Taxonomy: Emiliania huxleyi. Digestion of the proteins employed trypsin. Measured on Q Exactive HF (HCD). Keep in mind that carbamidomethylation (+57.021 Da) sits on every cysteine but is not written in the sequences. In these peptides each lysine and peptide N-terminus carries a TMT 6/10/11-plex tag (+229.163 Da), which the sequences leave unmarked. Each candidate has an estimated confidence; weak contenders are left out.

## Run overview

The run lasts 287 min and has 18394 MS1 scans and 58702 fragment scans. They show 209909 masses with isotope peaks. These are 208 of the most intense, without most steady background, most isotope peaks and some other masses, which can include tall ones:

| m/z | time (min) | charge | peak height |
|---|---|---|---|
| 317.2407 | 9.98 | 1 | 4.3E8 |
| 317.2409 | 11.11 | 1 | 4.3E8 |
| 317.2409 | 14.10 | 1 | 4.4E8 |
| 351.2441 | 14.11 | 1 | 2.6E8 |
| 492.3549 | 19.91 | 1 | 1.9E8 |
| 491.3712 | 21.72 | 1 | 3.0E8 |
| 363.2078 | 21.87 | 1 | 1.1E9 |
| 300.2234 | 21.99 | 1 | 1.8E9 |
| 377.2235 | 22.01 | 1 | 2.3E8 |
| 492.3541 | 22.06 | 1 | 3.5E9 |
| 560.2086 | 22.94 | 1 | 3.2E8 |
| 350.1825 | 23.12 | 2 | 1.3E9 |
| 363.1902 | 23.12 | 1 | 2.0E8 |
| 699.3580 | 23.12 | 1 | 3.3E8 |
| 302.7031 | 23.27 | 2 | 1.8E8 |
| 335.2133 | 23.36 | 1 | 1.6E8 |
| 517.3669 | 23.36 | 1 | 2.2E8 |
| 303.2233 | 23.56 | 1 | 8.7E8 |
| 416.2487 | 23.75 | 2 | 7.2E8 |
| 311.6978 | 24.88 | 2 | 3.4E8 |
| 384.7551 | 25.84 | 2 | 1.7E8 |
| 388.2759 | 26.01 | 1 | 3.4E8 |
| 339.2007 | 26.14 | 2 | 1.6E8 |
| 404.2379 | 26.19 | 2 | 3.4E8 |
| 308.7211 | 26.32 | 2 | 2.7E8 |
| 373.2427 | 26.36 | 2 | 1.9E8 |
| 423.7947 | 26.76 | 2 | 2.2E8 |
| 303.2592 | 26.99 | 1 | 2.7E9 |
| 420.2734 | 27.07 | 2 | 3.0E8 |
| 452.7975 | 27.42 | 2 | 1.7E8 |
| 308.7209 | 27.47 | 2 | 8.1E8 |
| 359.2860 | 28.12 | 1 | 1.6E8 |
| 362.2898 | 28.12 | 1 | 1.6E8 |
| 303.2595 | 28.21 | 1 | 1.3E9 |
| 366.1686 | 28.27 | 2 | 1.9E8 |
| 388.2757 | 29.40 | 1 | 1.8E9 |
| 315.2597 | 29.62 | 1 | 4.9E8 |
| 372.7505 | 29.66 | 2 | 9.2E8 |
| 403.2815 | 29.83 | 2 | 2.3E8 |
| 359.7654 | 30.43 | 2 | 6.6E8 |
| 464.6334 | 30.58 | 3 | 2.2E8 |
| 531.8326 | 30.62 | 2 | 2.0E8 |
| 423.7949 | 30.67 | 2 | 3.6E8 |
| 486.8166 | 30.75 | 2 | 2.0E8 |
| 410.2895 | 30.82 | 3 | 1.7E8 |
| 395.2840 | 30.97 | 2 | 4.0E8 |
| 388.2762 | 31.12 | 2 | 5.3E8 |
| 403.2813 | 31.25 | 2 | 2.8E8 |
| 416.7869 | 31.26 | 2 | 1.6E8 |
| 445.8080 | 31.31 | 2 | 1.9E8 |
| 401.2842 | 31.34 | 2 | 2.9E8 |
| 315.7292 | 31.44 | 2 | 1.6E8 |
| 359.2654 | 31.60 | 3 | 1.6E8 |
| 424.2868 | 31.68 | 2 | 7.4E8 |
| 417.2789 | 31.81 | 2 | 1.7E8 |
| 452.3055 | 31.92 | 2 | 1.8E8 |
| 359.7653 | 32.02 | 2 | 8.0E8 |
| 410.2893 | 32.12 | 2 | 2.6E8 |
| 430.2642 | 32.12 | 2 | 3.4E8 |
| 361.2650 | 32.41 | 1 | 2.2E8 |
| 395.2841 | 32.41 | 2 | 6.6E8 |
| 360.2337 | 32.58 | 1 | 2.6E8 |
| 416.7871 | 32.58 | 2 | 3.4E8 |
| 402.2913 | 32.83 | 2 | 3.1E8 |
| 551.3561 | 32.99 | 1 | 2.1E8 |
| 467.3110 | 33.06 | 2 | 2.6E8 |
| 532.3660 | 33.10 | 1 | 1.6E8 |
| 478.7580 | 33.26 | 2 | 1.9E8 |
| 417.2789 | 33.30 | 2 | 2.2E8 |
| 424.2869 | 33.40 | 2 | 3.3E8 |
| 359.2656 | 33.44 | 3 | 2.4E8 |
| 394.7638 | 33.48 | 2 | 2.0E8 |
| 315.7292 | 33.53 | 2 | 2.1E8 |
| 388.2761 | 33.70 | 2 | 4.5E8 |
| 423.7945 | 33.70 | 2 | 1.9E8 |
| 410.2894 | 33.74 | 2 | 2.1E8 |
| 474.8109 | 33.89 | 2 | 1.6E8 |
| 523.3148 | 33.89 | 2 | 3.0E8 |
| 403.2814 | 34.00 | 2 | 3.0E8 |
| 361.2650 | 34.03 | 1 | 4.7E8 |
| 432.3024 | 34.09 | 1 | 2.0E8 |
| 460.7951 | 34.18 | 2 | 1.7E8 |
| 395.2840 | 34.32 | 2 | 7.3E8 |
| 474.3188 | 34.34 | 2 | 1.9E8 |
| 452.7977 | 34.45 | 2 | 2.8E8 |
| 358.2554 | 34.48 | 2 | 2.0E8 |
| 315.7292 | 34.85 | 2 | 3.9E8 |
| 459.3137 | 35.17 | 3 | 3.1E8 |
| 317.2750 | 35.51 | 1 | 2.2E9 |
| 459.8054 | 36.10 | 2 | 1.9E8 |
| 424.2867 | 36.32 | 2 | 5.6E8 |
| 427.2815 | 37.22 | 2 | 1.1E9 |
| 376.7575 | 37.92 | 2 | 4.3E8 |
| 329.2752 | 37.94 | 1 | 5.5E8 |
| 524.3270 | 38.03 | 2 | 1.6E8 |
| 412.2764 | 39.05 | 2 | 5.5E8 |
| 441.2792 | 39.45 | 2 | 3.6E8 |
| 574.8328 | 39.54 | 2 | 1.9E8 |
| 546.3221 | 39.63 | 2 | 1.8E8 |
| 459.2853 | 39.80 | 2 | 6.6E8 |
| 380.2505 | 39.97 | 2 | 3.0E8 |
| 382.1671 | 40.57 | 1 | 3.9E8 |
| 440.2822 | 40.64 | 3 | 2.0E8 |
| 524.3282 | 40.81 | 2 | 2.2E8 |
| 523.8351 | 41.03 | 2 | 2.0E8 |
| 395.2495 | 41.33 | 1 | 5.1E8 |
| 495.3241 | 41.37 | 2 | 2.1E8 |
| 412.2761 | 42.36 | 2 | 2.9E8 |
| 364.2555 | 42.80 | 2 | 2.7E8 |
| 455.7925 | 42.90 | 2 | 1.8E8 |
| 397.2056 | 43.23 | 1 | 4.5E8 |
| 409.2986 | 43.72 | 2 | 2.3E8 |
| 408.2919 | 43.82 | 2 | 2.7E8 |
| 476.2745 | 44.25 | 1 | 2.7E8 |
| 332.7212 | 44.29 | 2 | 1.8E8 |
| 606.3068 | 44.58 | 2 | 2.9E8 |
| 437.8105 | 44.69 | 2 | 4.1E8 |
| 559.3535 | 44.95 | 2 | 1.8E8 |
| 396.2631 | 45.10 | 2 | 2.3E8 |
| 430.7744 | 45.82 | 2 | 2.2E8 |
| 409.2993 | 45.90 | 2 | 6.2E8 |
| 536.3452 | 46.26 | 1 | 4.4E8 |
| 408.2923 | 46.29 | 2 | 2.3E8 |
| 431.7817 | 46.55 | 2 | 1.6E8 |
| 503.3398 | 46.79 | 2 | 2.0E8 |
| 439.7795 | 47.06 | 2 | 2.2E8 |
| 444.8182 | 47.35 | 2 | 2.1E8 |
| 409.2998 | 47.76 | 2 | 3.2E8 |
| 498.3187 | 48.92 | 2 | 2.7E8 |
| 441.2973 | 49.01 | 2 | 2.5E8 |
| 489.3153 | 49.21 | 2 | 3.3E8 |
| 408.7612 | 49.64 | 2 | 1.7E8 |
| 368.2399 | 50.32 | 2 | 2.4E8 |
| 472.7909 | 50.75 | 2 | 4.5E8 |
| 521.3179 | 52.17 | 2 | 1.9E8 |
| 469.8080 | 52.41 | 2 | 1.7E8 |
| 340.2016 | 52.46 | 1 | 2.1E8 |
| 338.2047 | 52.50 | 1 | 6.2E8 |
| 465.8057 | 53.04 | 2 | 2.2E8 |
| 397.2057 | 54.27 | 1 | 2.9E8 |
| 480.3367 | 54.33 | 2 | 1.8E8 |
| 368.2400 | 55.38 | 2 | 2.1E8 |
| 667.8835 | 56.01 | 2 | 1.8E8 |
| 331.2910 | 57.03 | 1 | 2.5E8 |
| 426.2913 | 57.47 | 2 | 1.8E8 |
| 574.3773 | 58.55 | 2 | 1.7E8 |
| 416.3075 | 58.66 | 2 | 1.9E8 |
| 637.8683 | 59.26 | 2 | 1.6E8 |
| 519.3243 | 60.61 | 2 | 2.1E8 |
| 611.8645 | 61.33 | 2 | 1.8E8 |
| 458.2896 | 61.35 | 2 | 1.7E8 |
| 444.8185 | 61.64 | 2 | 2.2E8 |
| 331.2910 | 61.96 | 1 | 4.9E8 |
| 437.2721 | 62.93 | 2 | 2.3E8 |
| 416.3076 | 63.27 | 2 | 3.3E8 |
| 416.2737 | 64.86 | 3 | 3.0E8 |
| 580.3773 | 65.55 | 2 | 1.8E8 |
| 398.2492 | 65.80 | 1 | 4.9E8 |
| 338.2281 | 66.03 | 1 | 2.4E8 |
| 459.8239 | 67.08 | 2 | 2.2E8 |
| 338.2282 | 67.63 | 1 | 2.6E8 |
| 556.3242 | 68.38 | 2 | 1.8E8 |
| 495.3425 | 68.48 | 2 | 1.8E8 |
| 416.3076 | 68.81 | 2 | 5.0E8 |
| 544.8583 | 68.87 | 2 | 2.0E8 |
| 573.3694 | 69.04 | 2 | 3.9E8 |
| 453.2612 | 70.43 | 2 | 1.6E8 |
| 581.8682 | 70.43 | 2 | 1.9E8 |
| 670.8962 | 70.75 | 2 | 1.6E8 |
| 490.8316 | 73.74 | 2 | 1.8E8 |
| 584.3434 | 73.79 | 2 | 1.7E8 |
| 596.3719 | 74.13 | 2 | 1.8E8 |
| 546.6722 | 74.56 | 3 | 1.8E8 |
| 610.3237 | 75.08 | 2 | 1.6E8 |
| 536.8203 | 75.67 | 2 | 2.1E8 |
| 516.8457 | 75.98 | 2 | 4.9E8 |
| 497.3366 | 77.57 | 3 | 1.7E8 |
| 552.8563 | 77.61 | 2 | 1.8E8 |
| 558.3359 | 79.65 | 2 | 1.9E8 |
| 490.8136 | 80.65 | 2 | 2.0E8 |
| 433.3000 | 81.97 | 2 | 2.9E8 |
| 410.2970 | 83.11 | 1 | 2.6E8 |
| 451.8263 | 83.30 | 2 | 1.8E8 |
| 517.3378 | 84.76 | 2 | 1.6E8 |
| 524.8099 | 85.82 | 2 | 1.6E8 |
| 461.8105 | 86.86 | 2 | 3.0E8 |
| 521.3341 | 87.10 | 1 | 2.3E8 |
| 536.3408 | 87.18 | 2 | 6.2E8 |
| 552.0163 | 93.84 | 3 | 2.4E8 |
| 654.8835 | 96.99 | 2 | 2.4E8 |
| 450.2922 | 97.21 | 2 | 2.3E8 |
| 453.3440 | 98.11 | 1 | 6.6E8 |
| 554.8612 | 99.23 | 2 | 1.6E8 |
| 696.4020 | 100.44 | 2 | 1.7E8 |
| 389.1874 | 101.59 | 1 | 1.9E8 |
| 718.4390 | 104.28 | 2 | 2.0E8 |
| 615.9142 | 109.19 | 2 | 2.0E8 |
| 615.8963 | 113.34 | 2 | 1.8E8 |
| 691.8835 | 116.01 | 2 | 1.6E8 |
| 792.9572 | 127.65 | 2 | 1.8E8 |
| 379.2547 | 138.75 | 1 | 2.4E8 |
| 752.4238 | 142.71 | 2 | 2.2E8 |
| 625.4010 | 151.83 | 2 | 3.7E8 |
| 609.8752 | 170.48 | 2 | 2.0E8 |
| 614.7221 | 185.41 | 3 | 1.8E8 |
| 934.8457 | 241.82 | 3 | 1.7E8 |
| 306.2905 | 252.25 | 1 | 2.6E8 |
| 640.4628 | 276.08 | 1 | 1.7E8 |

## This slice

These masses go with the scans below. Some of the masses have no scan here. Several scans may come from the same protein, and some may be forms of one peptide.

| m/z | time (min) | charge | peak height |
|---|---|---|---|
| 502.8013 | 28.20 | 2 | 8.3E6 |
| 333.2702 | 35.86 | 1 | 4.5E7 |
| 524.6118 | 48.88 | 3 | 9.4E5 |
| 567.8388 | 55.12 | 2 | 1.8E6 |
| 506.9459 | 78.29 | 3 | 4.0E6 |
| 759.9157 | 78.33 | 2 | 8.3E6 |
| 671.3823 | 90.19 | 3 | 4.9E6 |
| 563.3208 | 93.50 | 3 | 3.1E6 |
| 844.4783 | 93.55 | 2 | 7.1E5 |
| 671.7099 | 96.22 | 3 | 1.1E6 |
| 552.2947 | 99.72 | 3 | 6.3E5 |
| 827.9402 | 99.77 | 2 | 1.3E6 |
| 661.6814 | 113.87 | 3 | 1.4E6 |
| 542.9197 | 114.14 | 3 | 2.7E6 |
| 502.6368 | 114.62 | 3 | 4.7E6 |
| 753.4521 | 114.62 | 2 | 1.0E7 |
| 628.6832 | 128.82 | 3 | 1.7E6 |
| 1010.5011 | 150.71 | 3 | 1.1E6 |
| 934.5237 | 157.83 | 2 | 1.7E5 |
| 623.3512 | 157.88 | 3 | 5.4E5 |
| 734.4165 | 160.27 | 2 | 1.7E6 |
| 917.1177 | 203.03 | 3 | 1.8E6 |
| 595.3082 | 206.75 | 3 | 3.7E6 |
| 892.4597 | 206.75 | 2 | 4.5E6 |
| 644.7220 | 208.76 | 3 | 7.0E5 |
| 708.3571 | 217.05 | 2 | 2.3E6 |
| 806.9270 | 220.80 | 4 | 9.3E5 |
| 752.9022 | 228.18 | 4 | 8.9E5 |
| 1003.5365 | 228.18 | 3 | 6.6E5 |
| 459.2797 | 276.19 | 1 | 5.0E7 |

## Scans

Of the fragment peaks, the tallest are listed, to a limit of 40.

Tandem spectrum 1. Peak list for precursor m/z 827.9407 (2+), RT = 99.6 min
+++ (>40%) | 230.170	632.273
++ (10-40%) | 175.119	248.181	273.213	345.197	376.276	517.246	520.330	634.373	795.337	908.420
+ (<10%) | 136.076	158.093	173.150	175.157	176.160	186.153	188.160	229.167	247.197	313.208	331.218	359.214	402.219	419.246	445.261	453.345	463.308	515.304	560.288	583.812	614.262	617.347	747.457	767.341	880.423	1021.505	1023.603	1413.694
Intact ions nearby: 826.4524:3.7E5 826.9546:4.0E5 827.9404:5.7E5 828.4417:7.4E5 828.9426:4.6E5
Hits:
1) DGDDYIINGSK, probability 90%
2) DGDDYILNGSK, probability 10%
I/L variants: identical fragment masses.
Identified fragments (best match): 230.170 is intact tag; 632.273 is b4+; 517.246 is b3+; 376.276 is y1+; 345.197 is b1+; 634.373 is y4+; 520.330 is y3+; 795.337 is b5+; 908.420 is b6+; 747.457 is y5+; 463.308 is y2+; 1023.603 is y7+; 880.423 is a6+; 402.219 is b2+; 136.076 is imm Y; 617.347 is y4-NH3+; 767.341 is a5+; 1021.505 is b7+; 614.262 is b4-H2O+

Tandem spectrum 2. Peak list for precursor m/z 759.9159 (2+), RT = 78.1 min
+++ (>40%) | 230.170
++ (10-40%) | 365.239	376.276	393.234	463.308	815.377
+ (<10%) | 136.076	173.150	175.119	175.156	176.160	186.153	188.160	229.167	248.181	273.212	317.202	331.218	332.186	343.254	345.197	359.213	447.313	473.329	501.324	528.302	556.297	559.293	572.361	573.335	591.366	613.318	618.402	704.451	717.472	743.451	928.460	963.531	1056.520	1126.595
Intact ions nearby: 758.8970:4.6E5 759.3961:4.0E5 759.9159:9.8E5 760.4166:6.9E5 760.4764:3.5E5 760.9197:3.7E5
Hits:
1) YYGSDLQSK, probability 99%
Identified fragments: 230.170 is intact tag; 376.276 is y1+; 393.234 is b1+; 365.239 is a1+; 463.308 is y2+; 815.377 is b5+; 704.451 is y4+; 556.297 is b2+; 136.076 is imm Y; 528.302 is a2+; 591.366 is y3+; 963.531 is y7+; 613.318 is b3+; 928.460 is b6+; 1126.595 is y8+; 1056.520 is b7+

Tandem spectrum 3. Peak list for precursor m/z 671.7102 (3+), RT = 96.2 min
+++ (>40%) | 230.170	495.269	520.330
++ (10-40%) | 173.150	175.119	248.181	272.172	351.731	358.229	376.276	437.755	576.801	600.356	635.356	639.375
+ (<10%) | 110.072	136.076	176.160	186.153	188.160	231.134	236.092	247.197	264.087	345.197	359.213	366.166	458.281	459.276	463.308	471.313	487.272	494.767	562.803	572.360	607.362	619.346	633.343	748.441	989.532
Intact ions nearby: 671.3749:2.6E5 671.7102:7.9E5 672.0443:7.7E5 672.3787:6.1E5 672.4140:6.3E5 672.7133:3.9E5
Compared with scan 1, the neutral mass is about 358.24 Da heavier. Shared peaks include that scan's y1+, y2+ and y3+.
Hits:
1) KDGDDYIIN[Deamidated]GSK, probability 98%
Identified fragments: 495.269 is b5++; 230.170 is intact tag; 520.330 is y3+; 376.276 is y1+; 437.755 is b4++; 635.356 is y4+; 576.801 is b6++; 351.731 is b2++; 136.076 is imm Y; 463.308 is y2+; 748.441 is y5+; 989.532 is b5+; 633.343 is b7++

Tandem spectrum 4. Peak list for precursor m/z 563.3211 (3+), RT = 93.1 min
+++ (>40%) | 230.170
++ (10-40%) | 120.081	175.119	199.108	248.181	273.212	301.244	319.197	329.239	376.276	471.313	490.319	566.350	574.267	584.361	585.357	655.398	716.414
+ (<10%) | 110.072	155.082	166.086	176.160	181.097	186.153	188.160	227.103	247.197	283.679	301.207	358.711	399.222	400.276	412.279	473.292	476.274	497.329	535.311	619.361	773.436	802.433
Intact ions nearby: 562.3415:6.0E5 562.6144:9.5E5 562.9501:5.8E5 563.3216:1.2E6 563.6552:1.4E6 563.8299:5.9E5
Hits:
1) VPASAM[Oxidation]LGPENK, probability 99%
Identified fragments: 230.170 is intact tag; 329.239 is b1+; 376.276 is y1+; 655.398 is b5+; 490.319 is y2+; 301.244 is a1+; 566.350 is b4-H2O+; 716.414 is y4+; 584.361 is b4+; 199.108 is int(PE-CO); 619.361 is y3+; 497.329 is b3+; 227.103 is int(PE); 155.082 is int(GP); 358.711 is y4++; 802.433 is b6+; 473.292 is y2-NH3+; 773.436 is y5+

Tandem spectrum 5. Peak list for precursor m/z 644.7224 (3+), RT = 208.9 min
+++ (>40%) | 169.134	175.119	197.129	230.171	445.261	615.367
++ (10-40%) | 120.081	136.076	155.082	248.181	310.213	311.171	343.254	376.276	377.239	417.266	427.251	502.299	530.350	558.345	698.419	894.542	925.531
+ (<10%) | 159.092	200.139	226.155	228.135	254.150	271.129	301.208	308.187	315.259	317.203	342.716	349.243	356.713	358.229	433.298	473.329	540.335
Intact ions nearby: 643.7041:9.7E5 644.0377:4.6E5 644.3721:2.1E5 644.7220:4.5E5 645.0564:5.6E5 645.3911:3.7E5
Hits: none found

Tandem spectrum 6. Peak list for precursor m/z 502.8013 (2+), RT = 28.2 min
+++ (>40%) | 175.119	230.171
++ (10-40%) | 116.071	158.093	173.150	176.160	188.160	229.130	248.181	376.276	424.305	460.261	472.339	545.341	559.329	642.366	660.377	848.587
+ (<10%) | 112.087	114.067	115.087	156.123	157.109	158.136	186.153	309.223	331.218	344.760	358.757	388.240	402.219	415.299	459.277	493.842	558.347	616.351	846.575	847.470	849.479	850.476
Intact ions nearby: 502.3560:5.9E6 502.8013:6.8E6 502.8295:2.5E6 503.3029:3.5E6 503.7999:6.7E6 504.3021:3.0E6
Hits:
1) TEVTVAR, probability 70%
Identified fragments: 175.119 is y1+; 230.171 is intact tag; 158.093 is y1-NH3+; 460.261 is b2+; 660.377 is b4+; 559.329 is b3+; 642.366 is b4-H2O+; 229.130 is y2-NH3+; 545.341 is y5+; 331.218 is b1+; 112.087 is imm R-NH3; 157.109 is y1-H2O+

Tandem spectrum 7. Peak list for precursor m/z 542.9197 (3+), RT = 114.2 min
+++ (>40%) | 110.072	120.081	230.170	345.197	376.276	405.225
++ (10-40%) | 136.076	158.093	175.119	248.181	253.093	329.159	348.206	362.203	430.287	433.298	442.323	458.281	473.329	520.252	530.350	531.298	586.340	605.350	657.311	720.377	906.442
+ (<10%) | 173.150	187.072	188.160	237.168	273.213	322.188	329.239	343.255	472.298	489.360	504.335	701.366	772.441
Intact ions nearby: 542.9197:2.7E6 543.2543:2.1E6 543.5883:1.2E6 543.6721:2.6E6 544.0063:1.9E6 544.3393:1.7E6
Hits:
1) DIFDADHDM[Oxidation]FR, probability 99%
Identified fragments: 230.170 is intact tag; 110.072 is imm H; 120.081 is imm F; 345.197 is b1+; 405.225 is y3-CH4SO+; 458.281 is b2+; 720.377 is b4+; 175.119 is y1+; 520.252 is y4-CH4SO+; 430.287 is a2+; 906.442 is b6+; 657.311 is y5-CH4SO+; 158.093 is y1-NH3+; 605.350 is b3+; 322.188 is y2+

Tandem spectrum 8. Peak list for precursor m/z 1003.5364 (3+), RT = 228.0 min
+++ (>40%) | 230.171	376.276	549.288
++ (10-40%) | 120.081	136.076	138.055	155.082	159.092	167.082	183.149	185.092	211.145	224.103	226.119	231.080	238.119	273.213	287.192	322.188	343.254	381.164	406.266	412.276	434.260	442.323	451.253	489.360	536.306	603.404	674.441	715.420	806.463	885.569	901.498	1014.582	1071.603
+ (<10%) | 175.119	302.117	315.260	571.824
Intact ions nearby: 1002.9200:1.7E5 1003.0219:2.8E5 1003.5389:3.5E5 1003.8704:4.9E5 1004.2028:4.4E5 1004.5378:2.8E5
Hits:
1) LVSGEWIGALAM[Oxidation]TEPGAGSDFANIK, probability 90%
Identified fragments: 376.276 is y1+; 230.171 is intact tag; 901.498 is b6+; 159.092 is imm W; 715.420 is b5+; 603.404 is y3+; 489.360 is y2+; 343.254 is b1+; 120.081 is imm F; 442.323 is b2+; 674.441 is y4+; 1014.582 is b7+; 1071.603 is b8+; 226.119 is int(PGA); 315.260 is a1+

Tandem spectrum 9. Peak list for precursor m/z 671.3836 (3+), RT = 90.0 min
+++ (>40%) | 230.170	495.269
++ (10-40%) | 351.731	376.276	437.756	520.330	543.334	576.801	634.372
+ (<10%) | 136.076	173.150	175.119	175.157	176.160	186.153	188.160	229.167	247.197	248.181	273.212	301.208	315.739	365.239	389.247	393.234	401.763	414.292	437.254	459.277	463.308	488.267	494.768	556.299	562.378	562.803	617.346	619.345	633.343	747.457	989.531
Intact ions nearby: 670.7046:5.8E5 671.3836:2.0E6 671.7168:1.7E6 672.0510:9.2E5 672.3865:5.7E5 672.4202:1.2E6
Compared with scan 3, the neutral mass is about 0.98 Da lighter. The peaks in common include that scan's b4++, b5+, b5++, b6++, b7++, y1+, y2+ and y3+. Moved by the same mass: scan 3's y4+ to 634.372, y5+ to 747.457.
Hits:
1) KDGDDYIINGSK, probability 90%
2) KDGDDYILNGSK, probability 10%
I/L variants: identical fragment masses.
Identified fragments (best match): 495.269 is b5++; 230.170 is intact tag; 437.756 is b4++; 376.276 is y1+; 576.801 is b6++; 351.731 is b2++; 634.372 is y4+; 520.330 is y3+; 747.457 is y5+; 463.308 is y2+; 633.343 is b7++; 989.531 is b5+; 617.346 is y4-NH3+; 136.076 is imm Y

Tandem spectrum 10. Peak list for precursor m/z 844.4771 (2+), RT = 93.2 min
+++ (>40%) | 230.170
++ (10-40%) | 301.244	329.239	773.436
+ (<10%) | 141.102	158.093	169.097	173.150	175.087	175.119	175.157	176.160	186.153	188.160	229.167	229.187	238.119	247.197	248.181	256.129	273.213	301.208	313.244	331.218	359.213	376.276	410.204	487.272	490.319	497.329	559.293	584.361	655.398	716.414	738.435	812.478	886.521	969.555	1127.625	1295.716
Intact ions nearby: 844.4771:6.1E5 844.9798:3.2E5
Same neutral mass as scan 4, at another charge and at about the same time. Recurring here: that scan's b1+, b3+, b4+, b5+, y1+, y2+, y4+ and y5+.
Hits:
1) VPASAM[Oxidation]LGPENK, probability 99%
Identified fragments: 230.170 is intact tag; 301.244 is a1+; 329.239 is b1+; 773.436 is y5+; 716.414 is y4+; 376.276 is y1+; 490.319 is y2+; 1295.716 is y11-CH4SO+; 655.398 is b5+; 969.555 is y7-CH4SO+; 812.478 is precursor-CH4SO++; 886.521 is y6+; 256.129 is int(PAS); 738.435 is b6-CH4SO+; 238.119 is int(PAS-H2O); 497.329 is b3+; 584.361 is b4+; 1127.625 is y9-CH4SO+

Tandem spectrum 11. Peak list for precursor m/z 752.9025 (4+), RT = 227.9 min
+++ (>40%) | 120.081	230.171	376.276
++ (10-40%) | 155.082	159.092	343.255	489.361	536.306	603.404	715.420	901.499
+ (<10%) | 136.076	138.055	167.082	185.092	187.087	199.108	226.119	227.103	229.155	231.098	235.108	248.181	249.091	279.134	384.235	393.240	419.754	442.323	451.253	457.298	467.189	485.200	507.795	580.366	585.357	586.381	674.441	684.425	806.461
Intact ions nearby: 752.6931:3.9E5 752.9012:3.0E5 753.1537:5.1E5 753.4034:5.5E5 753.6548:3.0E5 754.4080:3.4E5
Same neutral mass as scan 8, at another charge and at about the same time. Recurring here: scan 8's b1+, b2+, b5+, b6+, y1+, y2+, y3+ and y4+.
Hits:
1) LVSGEWIGALAM[Oxidation]TEPGAGSDFANIK, probability 90%
Identified fragments: 376.276 is y1+; 230.171 is intact tag; 120.081 is imm F; 159.092 is imm W; 901.499 is b6+; 603.404 is y3+; 715.420 is b5+; 489.361 is y2+; 155.082 is int(PG); 343.255 is b1+; 442.323 is b2+; 674.441 is y4+; 231.098 is int(TE); 485.200 is int(PGAGSD); 586.381 is b4+; 227.103 is int(EP); 226.119 is int(PGA); 199.108 is int(EP-CO); 249.091 is int(M[Oxidation]T)

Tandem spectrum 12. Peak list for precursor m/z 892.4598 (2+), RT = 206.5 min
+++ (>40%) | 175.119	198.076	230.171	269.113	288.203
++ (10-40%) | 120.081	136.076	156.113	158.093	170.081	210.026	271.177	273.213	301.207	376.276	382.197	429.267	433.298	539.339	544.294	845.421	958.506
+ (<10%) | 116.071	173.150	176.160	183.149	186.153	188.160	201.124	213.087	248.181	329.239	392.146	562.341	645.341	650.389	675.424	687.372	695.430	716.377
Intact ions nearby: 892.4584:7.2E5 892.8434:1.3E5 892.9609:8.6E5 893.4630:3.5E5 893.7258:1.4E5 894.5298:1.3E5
Hits:
1) AQDTAELFFEDLR, probability 99%
Identified fragments: 288.203 is y2+; 230.171 is intact tag; 175.119 is y1+; 544.294 is b3+; 120.081 is imm F; 301.207 is b1+; 845.421 is b6+; 273.213 is a1+; 271.177 is y2-NH3+; 158.093 is y1-NH3+; 429.267 is b2+; 958.506 is b7+; 645.341 is b4+; 716.377 is b5+; 392.146 is int(FED)

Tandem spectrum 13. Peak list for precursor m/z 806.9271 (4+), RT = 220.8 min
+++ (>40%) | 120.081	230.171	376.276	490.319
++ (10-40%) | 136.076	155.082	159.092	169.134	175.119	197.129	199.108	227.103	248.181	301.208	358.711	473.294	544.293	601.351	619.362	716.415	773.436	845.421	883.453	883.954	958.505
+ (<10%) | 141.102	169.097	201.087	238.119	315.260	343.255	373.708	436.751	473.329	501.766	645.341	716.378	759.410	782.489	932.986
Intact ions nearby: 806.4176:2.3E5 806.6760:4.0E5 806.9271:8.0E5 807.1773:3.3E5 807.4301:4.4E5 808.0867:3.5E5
Hits:
1) AQDTAELFFEDLRVPASAM[Oxidation]LGPENK isolated at M+1, probability 98%
Identified fragments: 230.171 is intact tag; 376.276 is y1+; 490.319 is y2+; 120.081 is imm F; 716.415 is y4+; 358.711 is y4++; 199.108 is int(PE-CO); 845.421 is b6+; 619.362 is y3+; 227.103 is int(PE); 155.082 is int(GP); 773.436 is y5+; 544.293 is b3+; 883.954 is b13++ M+1; 958.505 is b7+; 601.351 is y3-H2O+; 169.134 is int(VP-CO); 301.208 is b1+; 197.129 is int(VP); 473.294 is y2-NH3+; 883.453 is b13++; 169.097 is int(PA); 201.087 is int(AE); 716.378 is b5+; 645.341 is b4+; 141.102 is int(PA-CO); 932.986 is b14++

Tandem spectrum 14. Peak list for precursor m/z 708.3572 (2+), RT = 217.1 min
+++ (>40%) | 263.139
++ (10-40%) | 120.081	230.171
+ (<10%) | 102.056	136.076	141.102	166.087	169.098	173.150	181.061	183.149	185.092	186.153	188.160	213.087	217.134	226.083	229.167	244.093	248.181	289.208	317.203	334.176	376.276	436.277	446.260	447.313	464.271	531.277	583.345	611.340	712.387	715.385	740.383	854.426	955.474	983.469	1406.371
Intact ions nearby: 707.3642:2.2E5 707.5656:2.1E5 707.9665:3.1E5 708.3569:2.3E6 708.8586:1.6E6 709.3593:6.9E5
Hits:
1) SFFENEVAPF, probability 99%
Identified fragments: 263.139 is y2+; 230.171 is intact tag; 120.081 is imm F; 464.271 is b2+; 611.340 is b3+; 141.102 is int(AP-CO); 983.469 is b6+; 169.098 is int(AP); 317.203 is b1+; 740.383 is b4+; 226.083 is int(EN-H2O); 854.426 is b5+; 166.087 is y1+; 334.176 is y3+; 102.056 is imm E; 955.474 is a6+; 583.345 is a3+; 244.093 is int(EN); 436.277 is a2+; 289.208 is a1+; 712.387 is a4+; 446.260 is b2-H2O+

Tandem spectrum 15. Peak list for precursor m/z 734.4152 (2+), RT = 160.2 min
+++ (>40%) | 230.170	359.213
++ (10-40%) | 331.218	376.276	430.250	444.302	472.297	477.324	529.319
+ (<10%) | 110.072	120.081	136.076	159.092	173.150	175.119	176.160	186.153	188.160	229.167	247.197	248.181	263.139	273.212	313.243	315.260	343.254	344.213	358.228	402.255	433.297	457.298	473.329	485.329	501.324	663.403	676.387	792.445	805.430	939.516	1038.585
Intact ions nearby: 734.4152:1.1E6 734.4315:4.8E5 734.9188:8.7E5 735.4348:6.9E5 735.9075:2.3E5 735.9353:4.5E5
Hits:
1) EAVFEWTK, probability 99%
Identified fragments: 359.213 is b1+; 230.170 is intact tag; 331.218 is a1+; 430.250 is b2+; 376.276 is y1+; 529.319 is b3+; 477.324 is y2+; 402.255 is a2+; 120.081 is imm F; 663.403 is y3+; 676.387 is b4+; 805.430 is b5+; 501.324 is a3+; 939.516 is y5+; 159.092 is imm W; 792.445 is y4+; 1038.585 is y6+

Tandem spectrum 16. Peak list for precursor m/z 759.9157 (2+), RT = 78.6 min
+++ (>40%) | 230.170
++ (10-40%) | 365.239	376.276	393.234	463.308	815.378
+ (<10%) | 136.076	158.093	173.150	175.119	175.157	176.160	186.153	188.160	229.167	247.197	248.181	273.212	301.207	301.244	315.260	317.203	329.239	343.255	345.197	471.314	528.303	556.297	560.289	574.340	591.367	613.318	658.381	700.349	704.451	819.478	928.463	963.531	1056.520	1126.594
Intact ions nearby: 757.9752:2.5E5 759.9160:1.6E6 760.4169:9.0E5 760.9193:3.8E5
The same precursor as scan 2. Shared peaks include that scan's b6+, b7+, y1+, y2+, y3+, y4+, y7+ and y8+.
Hits:
1) YYGSDLQSK, probability 99%
Identified fragments: 230.170 is intact tag; 393.234 is b1+; 365.239 is a1+; 376.276 is y1+; 815.378 is b5+; 463.308 is y2+; 704.451 is y4+; 556.297 is b2+; 528.303 is a2+; 963.531 is y7+; 136.076 is imm Y; 613.318 is b3+; 1056.520 is b7+; 591.367 is y3+; 1126.594 is y8+; 928.463 is b6+; 700.349 is b4+; 574.340 is y3-NH3+; 819.478 is y5+

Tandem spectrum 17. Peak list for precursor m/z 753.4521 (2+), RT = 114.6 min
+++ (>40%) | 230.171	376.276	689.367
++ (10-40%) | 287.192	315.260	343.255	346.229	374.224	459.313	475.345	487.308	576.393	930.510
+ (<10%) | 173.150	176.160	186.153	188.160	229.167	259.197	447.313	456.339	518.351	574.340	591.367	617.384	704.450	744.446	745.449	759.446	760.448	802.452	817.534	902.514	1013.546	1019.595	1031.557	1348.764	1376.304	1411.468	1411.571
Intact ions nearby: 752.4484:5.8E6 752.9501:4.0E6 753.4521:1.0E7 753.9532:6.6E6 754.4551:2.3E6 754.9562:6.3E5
Hits:
1) GSLSDLQTVK, probability 99%
Identified fragments: 230.171 is intact tag; 376.276 is y1+; 689.367 is b5+; 374.224 is b2+; 346.229 is a2+; 475.345 is y2+; 287.192 is b1+; 487.308 is b3+; 930.510 is b7+; 459.313 is a3+; 576.393 is y3+; 817.534 is y5+; 574.340 is b4+; 1013.546 is b8-H2O+; 802.452 is b6+; 744.446 is precursor-H2O++; 1031.557 is b8+; 259.197 is a1+; 704.450 is y4+; 902.514 is a7+; 1019.595 is y7+

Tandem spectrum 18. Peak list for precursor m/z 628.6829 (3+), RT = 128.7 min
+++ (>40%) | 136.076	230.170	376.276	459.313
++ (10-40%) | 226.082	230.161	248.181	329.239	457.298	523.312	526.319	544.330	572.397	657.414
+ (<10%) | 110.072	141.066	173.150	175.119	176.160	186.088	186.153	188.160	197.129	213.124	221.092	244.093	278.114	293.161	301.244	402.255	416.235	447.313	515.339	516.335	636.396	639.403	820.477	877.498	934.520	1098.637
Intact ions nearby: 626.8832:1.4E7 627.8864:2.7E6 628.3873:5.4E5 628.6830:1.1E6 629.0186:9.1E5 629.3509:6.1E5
Hits:
1) VQSIYGGANEIM[Oxidation]K, probability 99%
Identified fragments: 230.170 is intact tag; 376.276 is y1+; 459.313 is y2-CH4SO+; 136.076 is imm Y; 544.330 is b3+; 657.414 is b4+; 523.312 is y2+; 572.397 is y3-CH4SO+; 457.298 is b2+; 329.239 is b1+; 226.082 is int(NE-H2O); 526.319 is b3-H2O+; 244.093 is int(NE); 639.403 is b4-H2O+; 221.092 is int(YG); 934.520 is b7+; 186.088 is int(AN); 301.244 is a1+; 278.114 is int(YGG); 820.477 is b5+; 516.335 is a3+; 877.498 is b6+; 636.396 is y3+

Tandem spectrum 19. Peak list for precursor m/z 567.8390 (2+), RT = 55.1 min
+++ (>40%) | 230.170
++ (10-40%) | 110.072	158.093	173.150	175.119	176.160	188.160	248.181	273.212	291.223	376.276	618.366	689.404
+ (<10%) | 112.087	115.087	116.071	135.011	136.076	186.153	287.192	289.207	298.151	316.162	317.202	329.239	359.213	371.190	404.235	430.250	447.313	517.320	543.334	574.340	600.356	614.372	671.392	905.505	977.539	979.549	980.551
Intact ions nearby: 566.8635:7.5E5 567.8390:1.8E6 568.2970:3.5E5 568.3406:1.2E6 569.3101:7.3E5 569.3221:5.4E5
Hits:
1) SSLTAIGTR, probability 99%
Identified fragments: 230.170 is intact tag; 175.119 is y1+; 158.093 is y1-NH3+; 689.404 is b5+; 618.366 is b4+; 317.202 is b1+; 404.235 is b2+; 600.356 is b4-H2O+; 517.320 is b3+; 316.162 is y3-NH3+; 671.392 is b5-H2O+; 289.207 is a1+; 112.087 is imm R-NH3

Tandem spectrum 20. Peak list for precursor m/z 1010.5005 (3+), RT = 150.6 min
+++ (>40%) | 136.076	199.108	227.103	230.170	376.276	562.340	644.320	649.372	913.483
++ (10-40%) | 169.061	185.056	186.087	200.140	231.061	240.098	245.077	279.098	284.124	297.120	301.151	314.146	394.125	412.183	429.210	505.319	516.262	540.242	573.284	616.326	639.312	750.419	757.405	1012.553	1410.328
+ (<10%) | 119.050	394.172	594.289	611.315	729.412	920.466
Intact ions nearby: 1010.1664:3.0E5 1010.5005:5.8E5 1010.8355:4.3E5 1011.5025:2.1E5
Hits: none found

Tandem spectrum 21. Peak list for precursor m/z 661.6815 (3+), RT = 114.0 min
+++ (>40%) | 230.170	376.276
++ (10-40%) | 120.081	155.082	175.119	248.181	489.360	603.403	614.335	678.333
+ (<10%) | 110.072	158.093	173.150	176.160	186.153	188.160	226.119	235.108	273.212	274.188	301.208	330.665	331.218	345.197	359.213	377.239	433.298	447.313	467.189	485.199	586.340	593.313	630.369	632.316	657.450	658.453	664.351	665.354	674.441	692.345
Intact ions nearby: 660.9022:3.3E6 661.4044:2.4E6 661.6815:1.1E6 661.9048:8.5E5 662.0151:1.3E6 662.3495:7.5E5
Against scan 11, this peptide measures about 1025.56 Da lighter. Recurring here: that scan's y1+, y2+, y3+ and y4+.
Hits:
1) AM[Oxidation]TEPGAGSDFANIK, probability 90%
Identified fragments: 230.170 is intact tag; 376.276 is y1+; 120.081 is imm F; 678.333 is b4+; 603.403 is y3+; 489.360 is y2+; 614.335 is b4-CH4SO+; 301.208 is b1+; 485.199 is int(PGAGSD); 226.119 is int(PGA); 273.212 is a1+; 674.441 is y4+

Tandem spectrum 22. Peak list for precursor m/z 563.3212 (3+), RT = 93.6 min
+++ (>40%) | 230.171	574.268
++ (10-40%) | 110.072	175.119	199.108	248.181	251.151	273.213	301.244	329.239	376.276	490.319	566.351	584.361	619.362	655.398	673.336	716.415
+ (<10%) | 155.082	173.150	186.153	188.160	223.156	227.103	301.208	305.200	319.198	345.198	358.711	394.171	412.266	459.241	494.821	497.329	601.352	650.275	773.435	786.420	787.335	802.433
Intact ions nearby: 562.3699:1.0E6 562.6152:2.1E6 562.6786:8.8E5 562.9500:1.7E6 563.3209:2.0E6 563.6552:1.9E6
Same precursor as scan 4. Shared peaks include scan 4's b5+, b6+, y1+, y2+, y3+, y4+, y4++ and y5+.
Hits:
1) VPASAM[Oxidation]LGPENK, probability 99%
Identified fragments: 230.171 is intact tag; 329.239 is b1+; 655.398 is b5+; 376.276 is y1+; 490.319 is y2+; 301.244 is a1+; 566.351 is b4-H2O+; 716.415 is y4+; 584.361 is b4+; 619.362 is y3+; 358.711 is y4++; 601.352 is y3-H2O+; 497.329 is b3+; 802.433 is b6+; 773.435 is y5+

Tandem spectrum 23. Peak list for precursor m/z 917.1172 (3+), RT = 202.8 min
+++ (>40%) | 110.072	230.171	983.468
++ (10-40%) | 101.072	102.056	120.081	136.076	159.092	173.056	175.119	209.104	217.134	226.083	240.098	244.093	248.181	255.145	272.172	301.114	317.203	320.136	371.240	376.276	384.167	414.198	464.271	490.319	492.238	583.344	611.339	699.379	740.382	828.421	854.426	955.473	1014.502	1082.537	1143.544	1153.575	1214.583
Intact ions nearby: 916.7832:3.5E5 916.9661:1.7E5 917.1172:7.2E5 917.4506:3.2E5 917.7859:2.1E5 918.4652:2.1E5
Hits:
1) SFFENEVAPFHAEWEAAGEVPR isolated at M+1, probability 99%
Identified fragments: 110.072 is imm H; 230.171 is intact tag; 983.468 is b6+; 120.081 is imm F; 464.271 is b2+; 175.119 is y1+; 699.379 is y7+; 1014.502 is y9+; 740.382 is b4+; 611.339 is b3+; 255.145 is y2-NH3+; 272.172 is y2+; 209.104 is int(HA); 854.426 is b5+; 1082.537 is b7+; 371.240 is y3+; 102.056 is imm E; 317.203 is b1+; 226.083 is int(EN-H2O); 1153.575 is b8+; 159.092 is imm W; 1143.544 is y10+; 955.473 is a6+; 244.093 is int(EN); 1214.583 is y11+; 828.421 is y8+; 414.198 is int(NEVA); 583.344 is a3+

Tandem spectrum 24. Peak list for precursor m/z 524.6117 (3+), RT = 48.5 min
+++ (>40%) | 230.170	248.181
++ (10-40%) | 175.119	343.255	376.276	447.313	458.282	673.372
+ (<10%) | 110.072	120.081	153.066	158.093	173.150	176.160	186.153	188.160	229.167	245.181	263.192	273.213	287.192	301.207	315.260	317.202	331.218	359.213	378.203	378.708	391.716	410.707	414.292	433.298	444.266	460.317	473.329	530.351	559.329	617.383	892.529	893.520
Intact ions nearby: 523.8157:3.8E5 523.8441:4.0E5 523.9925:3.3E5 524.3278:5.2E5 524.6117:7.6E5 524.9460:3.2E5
Hits:
1) LDTNM[Oxidation]ASM[Oxidation]AK, probability 90%
Identified fragments: 230.170 is intact tag; 376.276 is y1+; 447.313 is y2+; 673.372 is b4+; 458.282 is b2+; 343.255 is b1+; 530.351 is y3-CH4SO+; 315.260 is a1+; 617.383 is y4-CH4SO+; 559.329 is b3+

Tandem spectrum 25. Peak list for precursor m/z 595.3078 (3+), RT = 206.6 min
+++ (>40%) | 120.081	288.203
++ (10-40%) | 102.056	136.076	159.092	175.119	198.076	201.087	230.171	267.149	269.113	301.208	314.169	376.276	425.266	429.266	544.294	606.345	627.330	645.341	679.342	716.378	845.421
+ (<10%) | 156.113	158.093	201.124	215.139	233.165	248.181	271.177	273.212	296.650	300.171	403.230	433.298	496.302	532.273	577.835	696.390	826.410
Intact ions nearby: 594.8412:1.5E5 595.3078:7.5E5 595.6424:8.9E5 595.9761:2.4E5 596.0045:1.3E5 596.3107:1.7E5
The same neutral mass as scan 12, in a different charge state and at about the same time. Shared peaks include scan 12's b1+, b2+, b3+, b4+, b5+, b6+, y1+ and y2+.
Hits:
1) AQDTAELFFEDLR, probability 99%
Identified fragments: 120.081 is imm F; 288.203 is y2+; 230.171 is intact tag; 544.294 is b3+; 175.119 is y1+; 845.421 is b6+; 645.341 is b4+; 429.266 is b2+; 627.330 is b4-H2O+; 301.208 is b1+; 679.342 is y5+; 716.378 is b5+; 314.169 is int(AEL); 102.056 is imm E; 201.087 is int(AE); 158.093 is y1-NH3+; 826.410 is y6+; 271.177 is y2-NH3+; 403.230 is y3+; 532.273 is y4+; 273.212 is a1+

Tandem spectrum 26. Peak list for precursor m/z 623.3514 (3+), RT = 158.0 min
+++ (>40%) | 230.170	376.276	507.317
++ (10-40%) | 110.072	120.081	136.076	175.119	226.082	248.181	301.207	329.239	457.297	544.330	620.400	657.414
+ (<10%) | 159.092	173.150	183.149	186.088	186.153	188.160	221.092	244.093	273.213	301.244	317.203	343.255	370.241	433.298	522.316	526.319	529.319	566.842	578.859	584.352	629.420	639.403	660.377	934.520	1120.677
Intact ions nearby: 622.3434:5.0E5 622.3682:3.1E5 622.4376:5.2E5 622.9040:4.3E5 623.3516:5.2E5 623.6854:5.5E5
Compared with scan 18, this peptide measures about 15.99 Da lighter. The peaks in common include that scan's b1+, b2+, b3+, b4+, b7+ and y1+. Shifted by that mass: that scan's y2+ to 507.317, y3+ to 620.400.
Hits:
1) VQSIYGGANEIMK, probability 99%
Identified fragments: 230.170 is intact tag; 376.276 is y1+; 507.317 is y2+; 136.076 is imm Y; 544.330 is b3+; 657.414 is b4+; 329.239 is b1+; 620.400 is y3+; 457.297 is b2+; 186.088 is int(GGA); 301.244 is a1+; 526.319 is b3-H2O+; 639.403 is b4-H2O+; 629.420 is a4+; 934.520 is b7+

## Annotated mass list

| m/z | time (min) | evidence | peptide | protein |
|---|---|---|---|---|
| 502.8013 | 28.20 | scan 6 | TEVTVAR (uncertain) | Long-chain specific acyl-CoA dehydrogenase (R1CPW4), if the peptide is right |
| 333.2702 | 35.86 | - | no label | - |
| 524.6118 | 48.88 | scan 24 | LDTNM[Oxidation]ASM[Oxidation]AK | Long-chain specific acyl-CoA dehydrogenase (R1CPW4) |
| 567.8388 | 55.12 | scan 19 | SSLTAIGTR | Long-chain specific acyl-CoA dehydrogenase (R1CPW4) |
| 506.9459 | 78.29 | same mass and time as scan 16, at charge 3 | YYGSDLQSK | Long-chain specific acyl-CoA dehydrogenase (R1CPW4) |
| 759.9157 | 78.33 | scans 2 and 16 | YYGSDLQSK | Long-chain specific acyl-CoA dehydrogenase (R1CPW4) |
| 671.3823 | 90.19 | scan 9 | KDGDDYIINGSK | Long-chain specific acyl-CoA dehydrogenase (R1CPW4) |
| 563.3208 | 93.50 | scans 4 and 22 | VPASAM[Oxidation]LGPENK | Long-chain specific acyl-CoA dehydrogenase (R1CPW4) |
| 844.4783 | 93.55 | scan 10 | VPASAM[Oxidation]LGPENK | Long-chain specific acyl-CoA dehydrogenase (R1CPW4) |
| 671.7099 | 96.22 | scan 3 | KDGDDYIIN[Deamidated]GSK | Long-chain specific acyl-CoA dehydrogenase (R1CPW4) |
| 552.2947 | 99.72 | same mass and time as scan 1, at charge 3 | DGDDYIINGSK | Long-chain specific acyl-CoA dehydrogenase (R1CPW4) |
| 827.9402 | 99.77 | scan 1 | DGDDYIINGSK | Long-chain specific acyl-CoA dehydrogenase (R1CPW4) |
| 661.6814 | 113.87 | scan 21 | AM[Oxidation]TEPGAGSDFANIK | Long-chain specific acyl-CoA dehydrogenase (R1CPW4) |
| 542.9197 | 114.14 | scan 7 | DIFDADHDM[Oxidation]FR | Long-chain specific acyl-CoA dehydrogenase (R1CPW4) |
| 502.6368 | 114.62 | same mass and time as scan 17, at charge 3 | GSLSDLQTVK | Long-chain specific acyl-CoA dehydrogenase (R1CPW4) |
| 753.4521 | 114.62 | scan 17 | GSLSDLQTVK | Long-chain specific acyl-CoA dehydrogenase (R1CPW4) |
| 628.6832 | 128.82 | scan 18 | VQSIYGGANEIM[Oxidation]K | Long-chain specific acyl-CoA dehydrogenase (R1CPW4) |
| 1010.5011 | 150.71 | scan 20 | no label | - |
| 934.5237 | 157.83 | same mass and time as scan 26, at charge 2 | VQSIYGGANEIMK | Long-chain specific acyl-CoA dehydrogenase (R1CPW4) |
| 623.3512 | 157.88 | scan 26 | VQSIYGGANEIMK | Long-chain specific acyl-CoA dehydrogenase (R1CPW4) |
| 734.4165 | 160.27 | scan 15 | EAVFEWTK | Long-chain specific acyl-CoA dehydrogenase (R1CPW4) |
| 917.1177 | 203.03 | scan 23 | SFFENEVAPFHAEWEAAGEVPR isolated at M+1 | Long-chain specific acyl-CoA dehydrogenase (R1CPW4) |
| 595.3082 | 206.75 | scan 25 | AQDTAELFFEDLR | Long-chain specific acyl-CoA dehydrogenase (R1CPW4) |
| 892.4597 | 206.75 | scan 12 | AQDTAELFFEDLR | Long-chain specific acyl-CoA dehydrogenase (R1CPW4) |
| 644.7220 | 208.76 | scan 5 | no label | - |
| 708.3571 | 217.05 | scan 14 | SFFENEVAPF | Long-chain specific acyl-CoA dehydrogenase (R1CPW4) |
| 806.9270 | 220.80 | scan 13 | AQDTAELFFEDLRVPASAM[Oxidation]LGPENK isolated at M+1 | Long-chain specific acyl-CoA dehydrogenase (R1CPW4) |
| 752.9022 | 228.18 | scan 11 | LVSGEWIGALAM[Oxidation]TEPGAGSDFANIK | Long-chain specific acyl-CoA dehydrogenase (R1CPW4) |
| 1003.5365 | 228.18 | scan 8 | LVSGEWIGALAM[Oxidation]TEPGAGSDFANIK | Long-chain specific acyl-CoA dehydrogenase (R1CPW4) |
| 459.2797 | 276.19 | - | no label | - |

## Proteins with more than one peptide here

- Scans 1, 2, 3, 4, 7, 8, 9, 10, 11, 12, 13, 14, 15, 16, 17, 18, 19, 21, 22, 23, 24, 25 and 26: 16 peptides of Long-chain specific acyl-CoA dehydrogenase (EMIHUDRAFT_360281, R1CPW4). These scans cover residues 3-22, 27-48, 122-146, 151-162, 214-238, 263-270, 281-290, 319-337 and 366-378 of its 389 residues. Scan 6 may belong here too.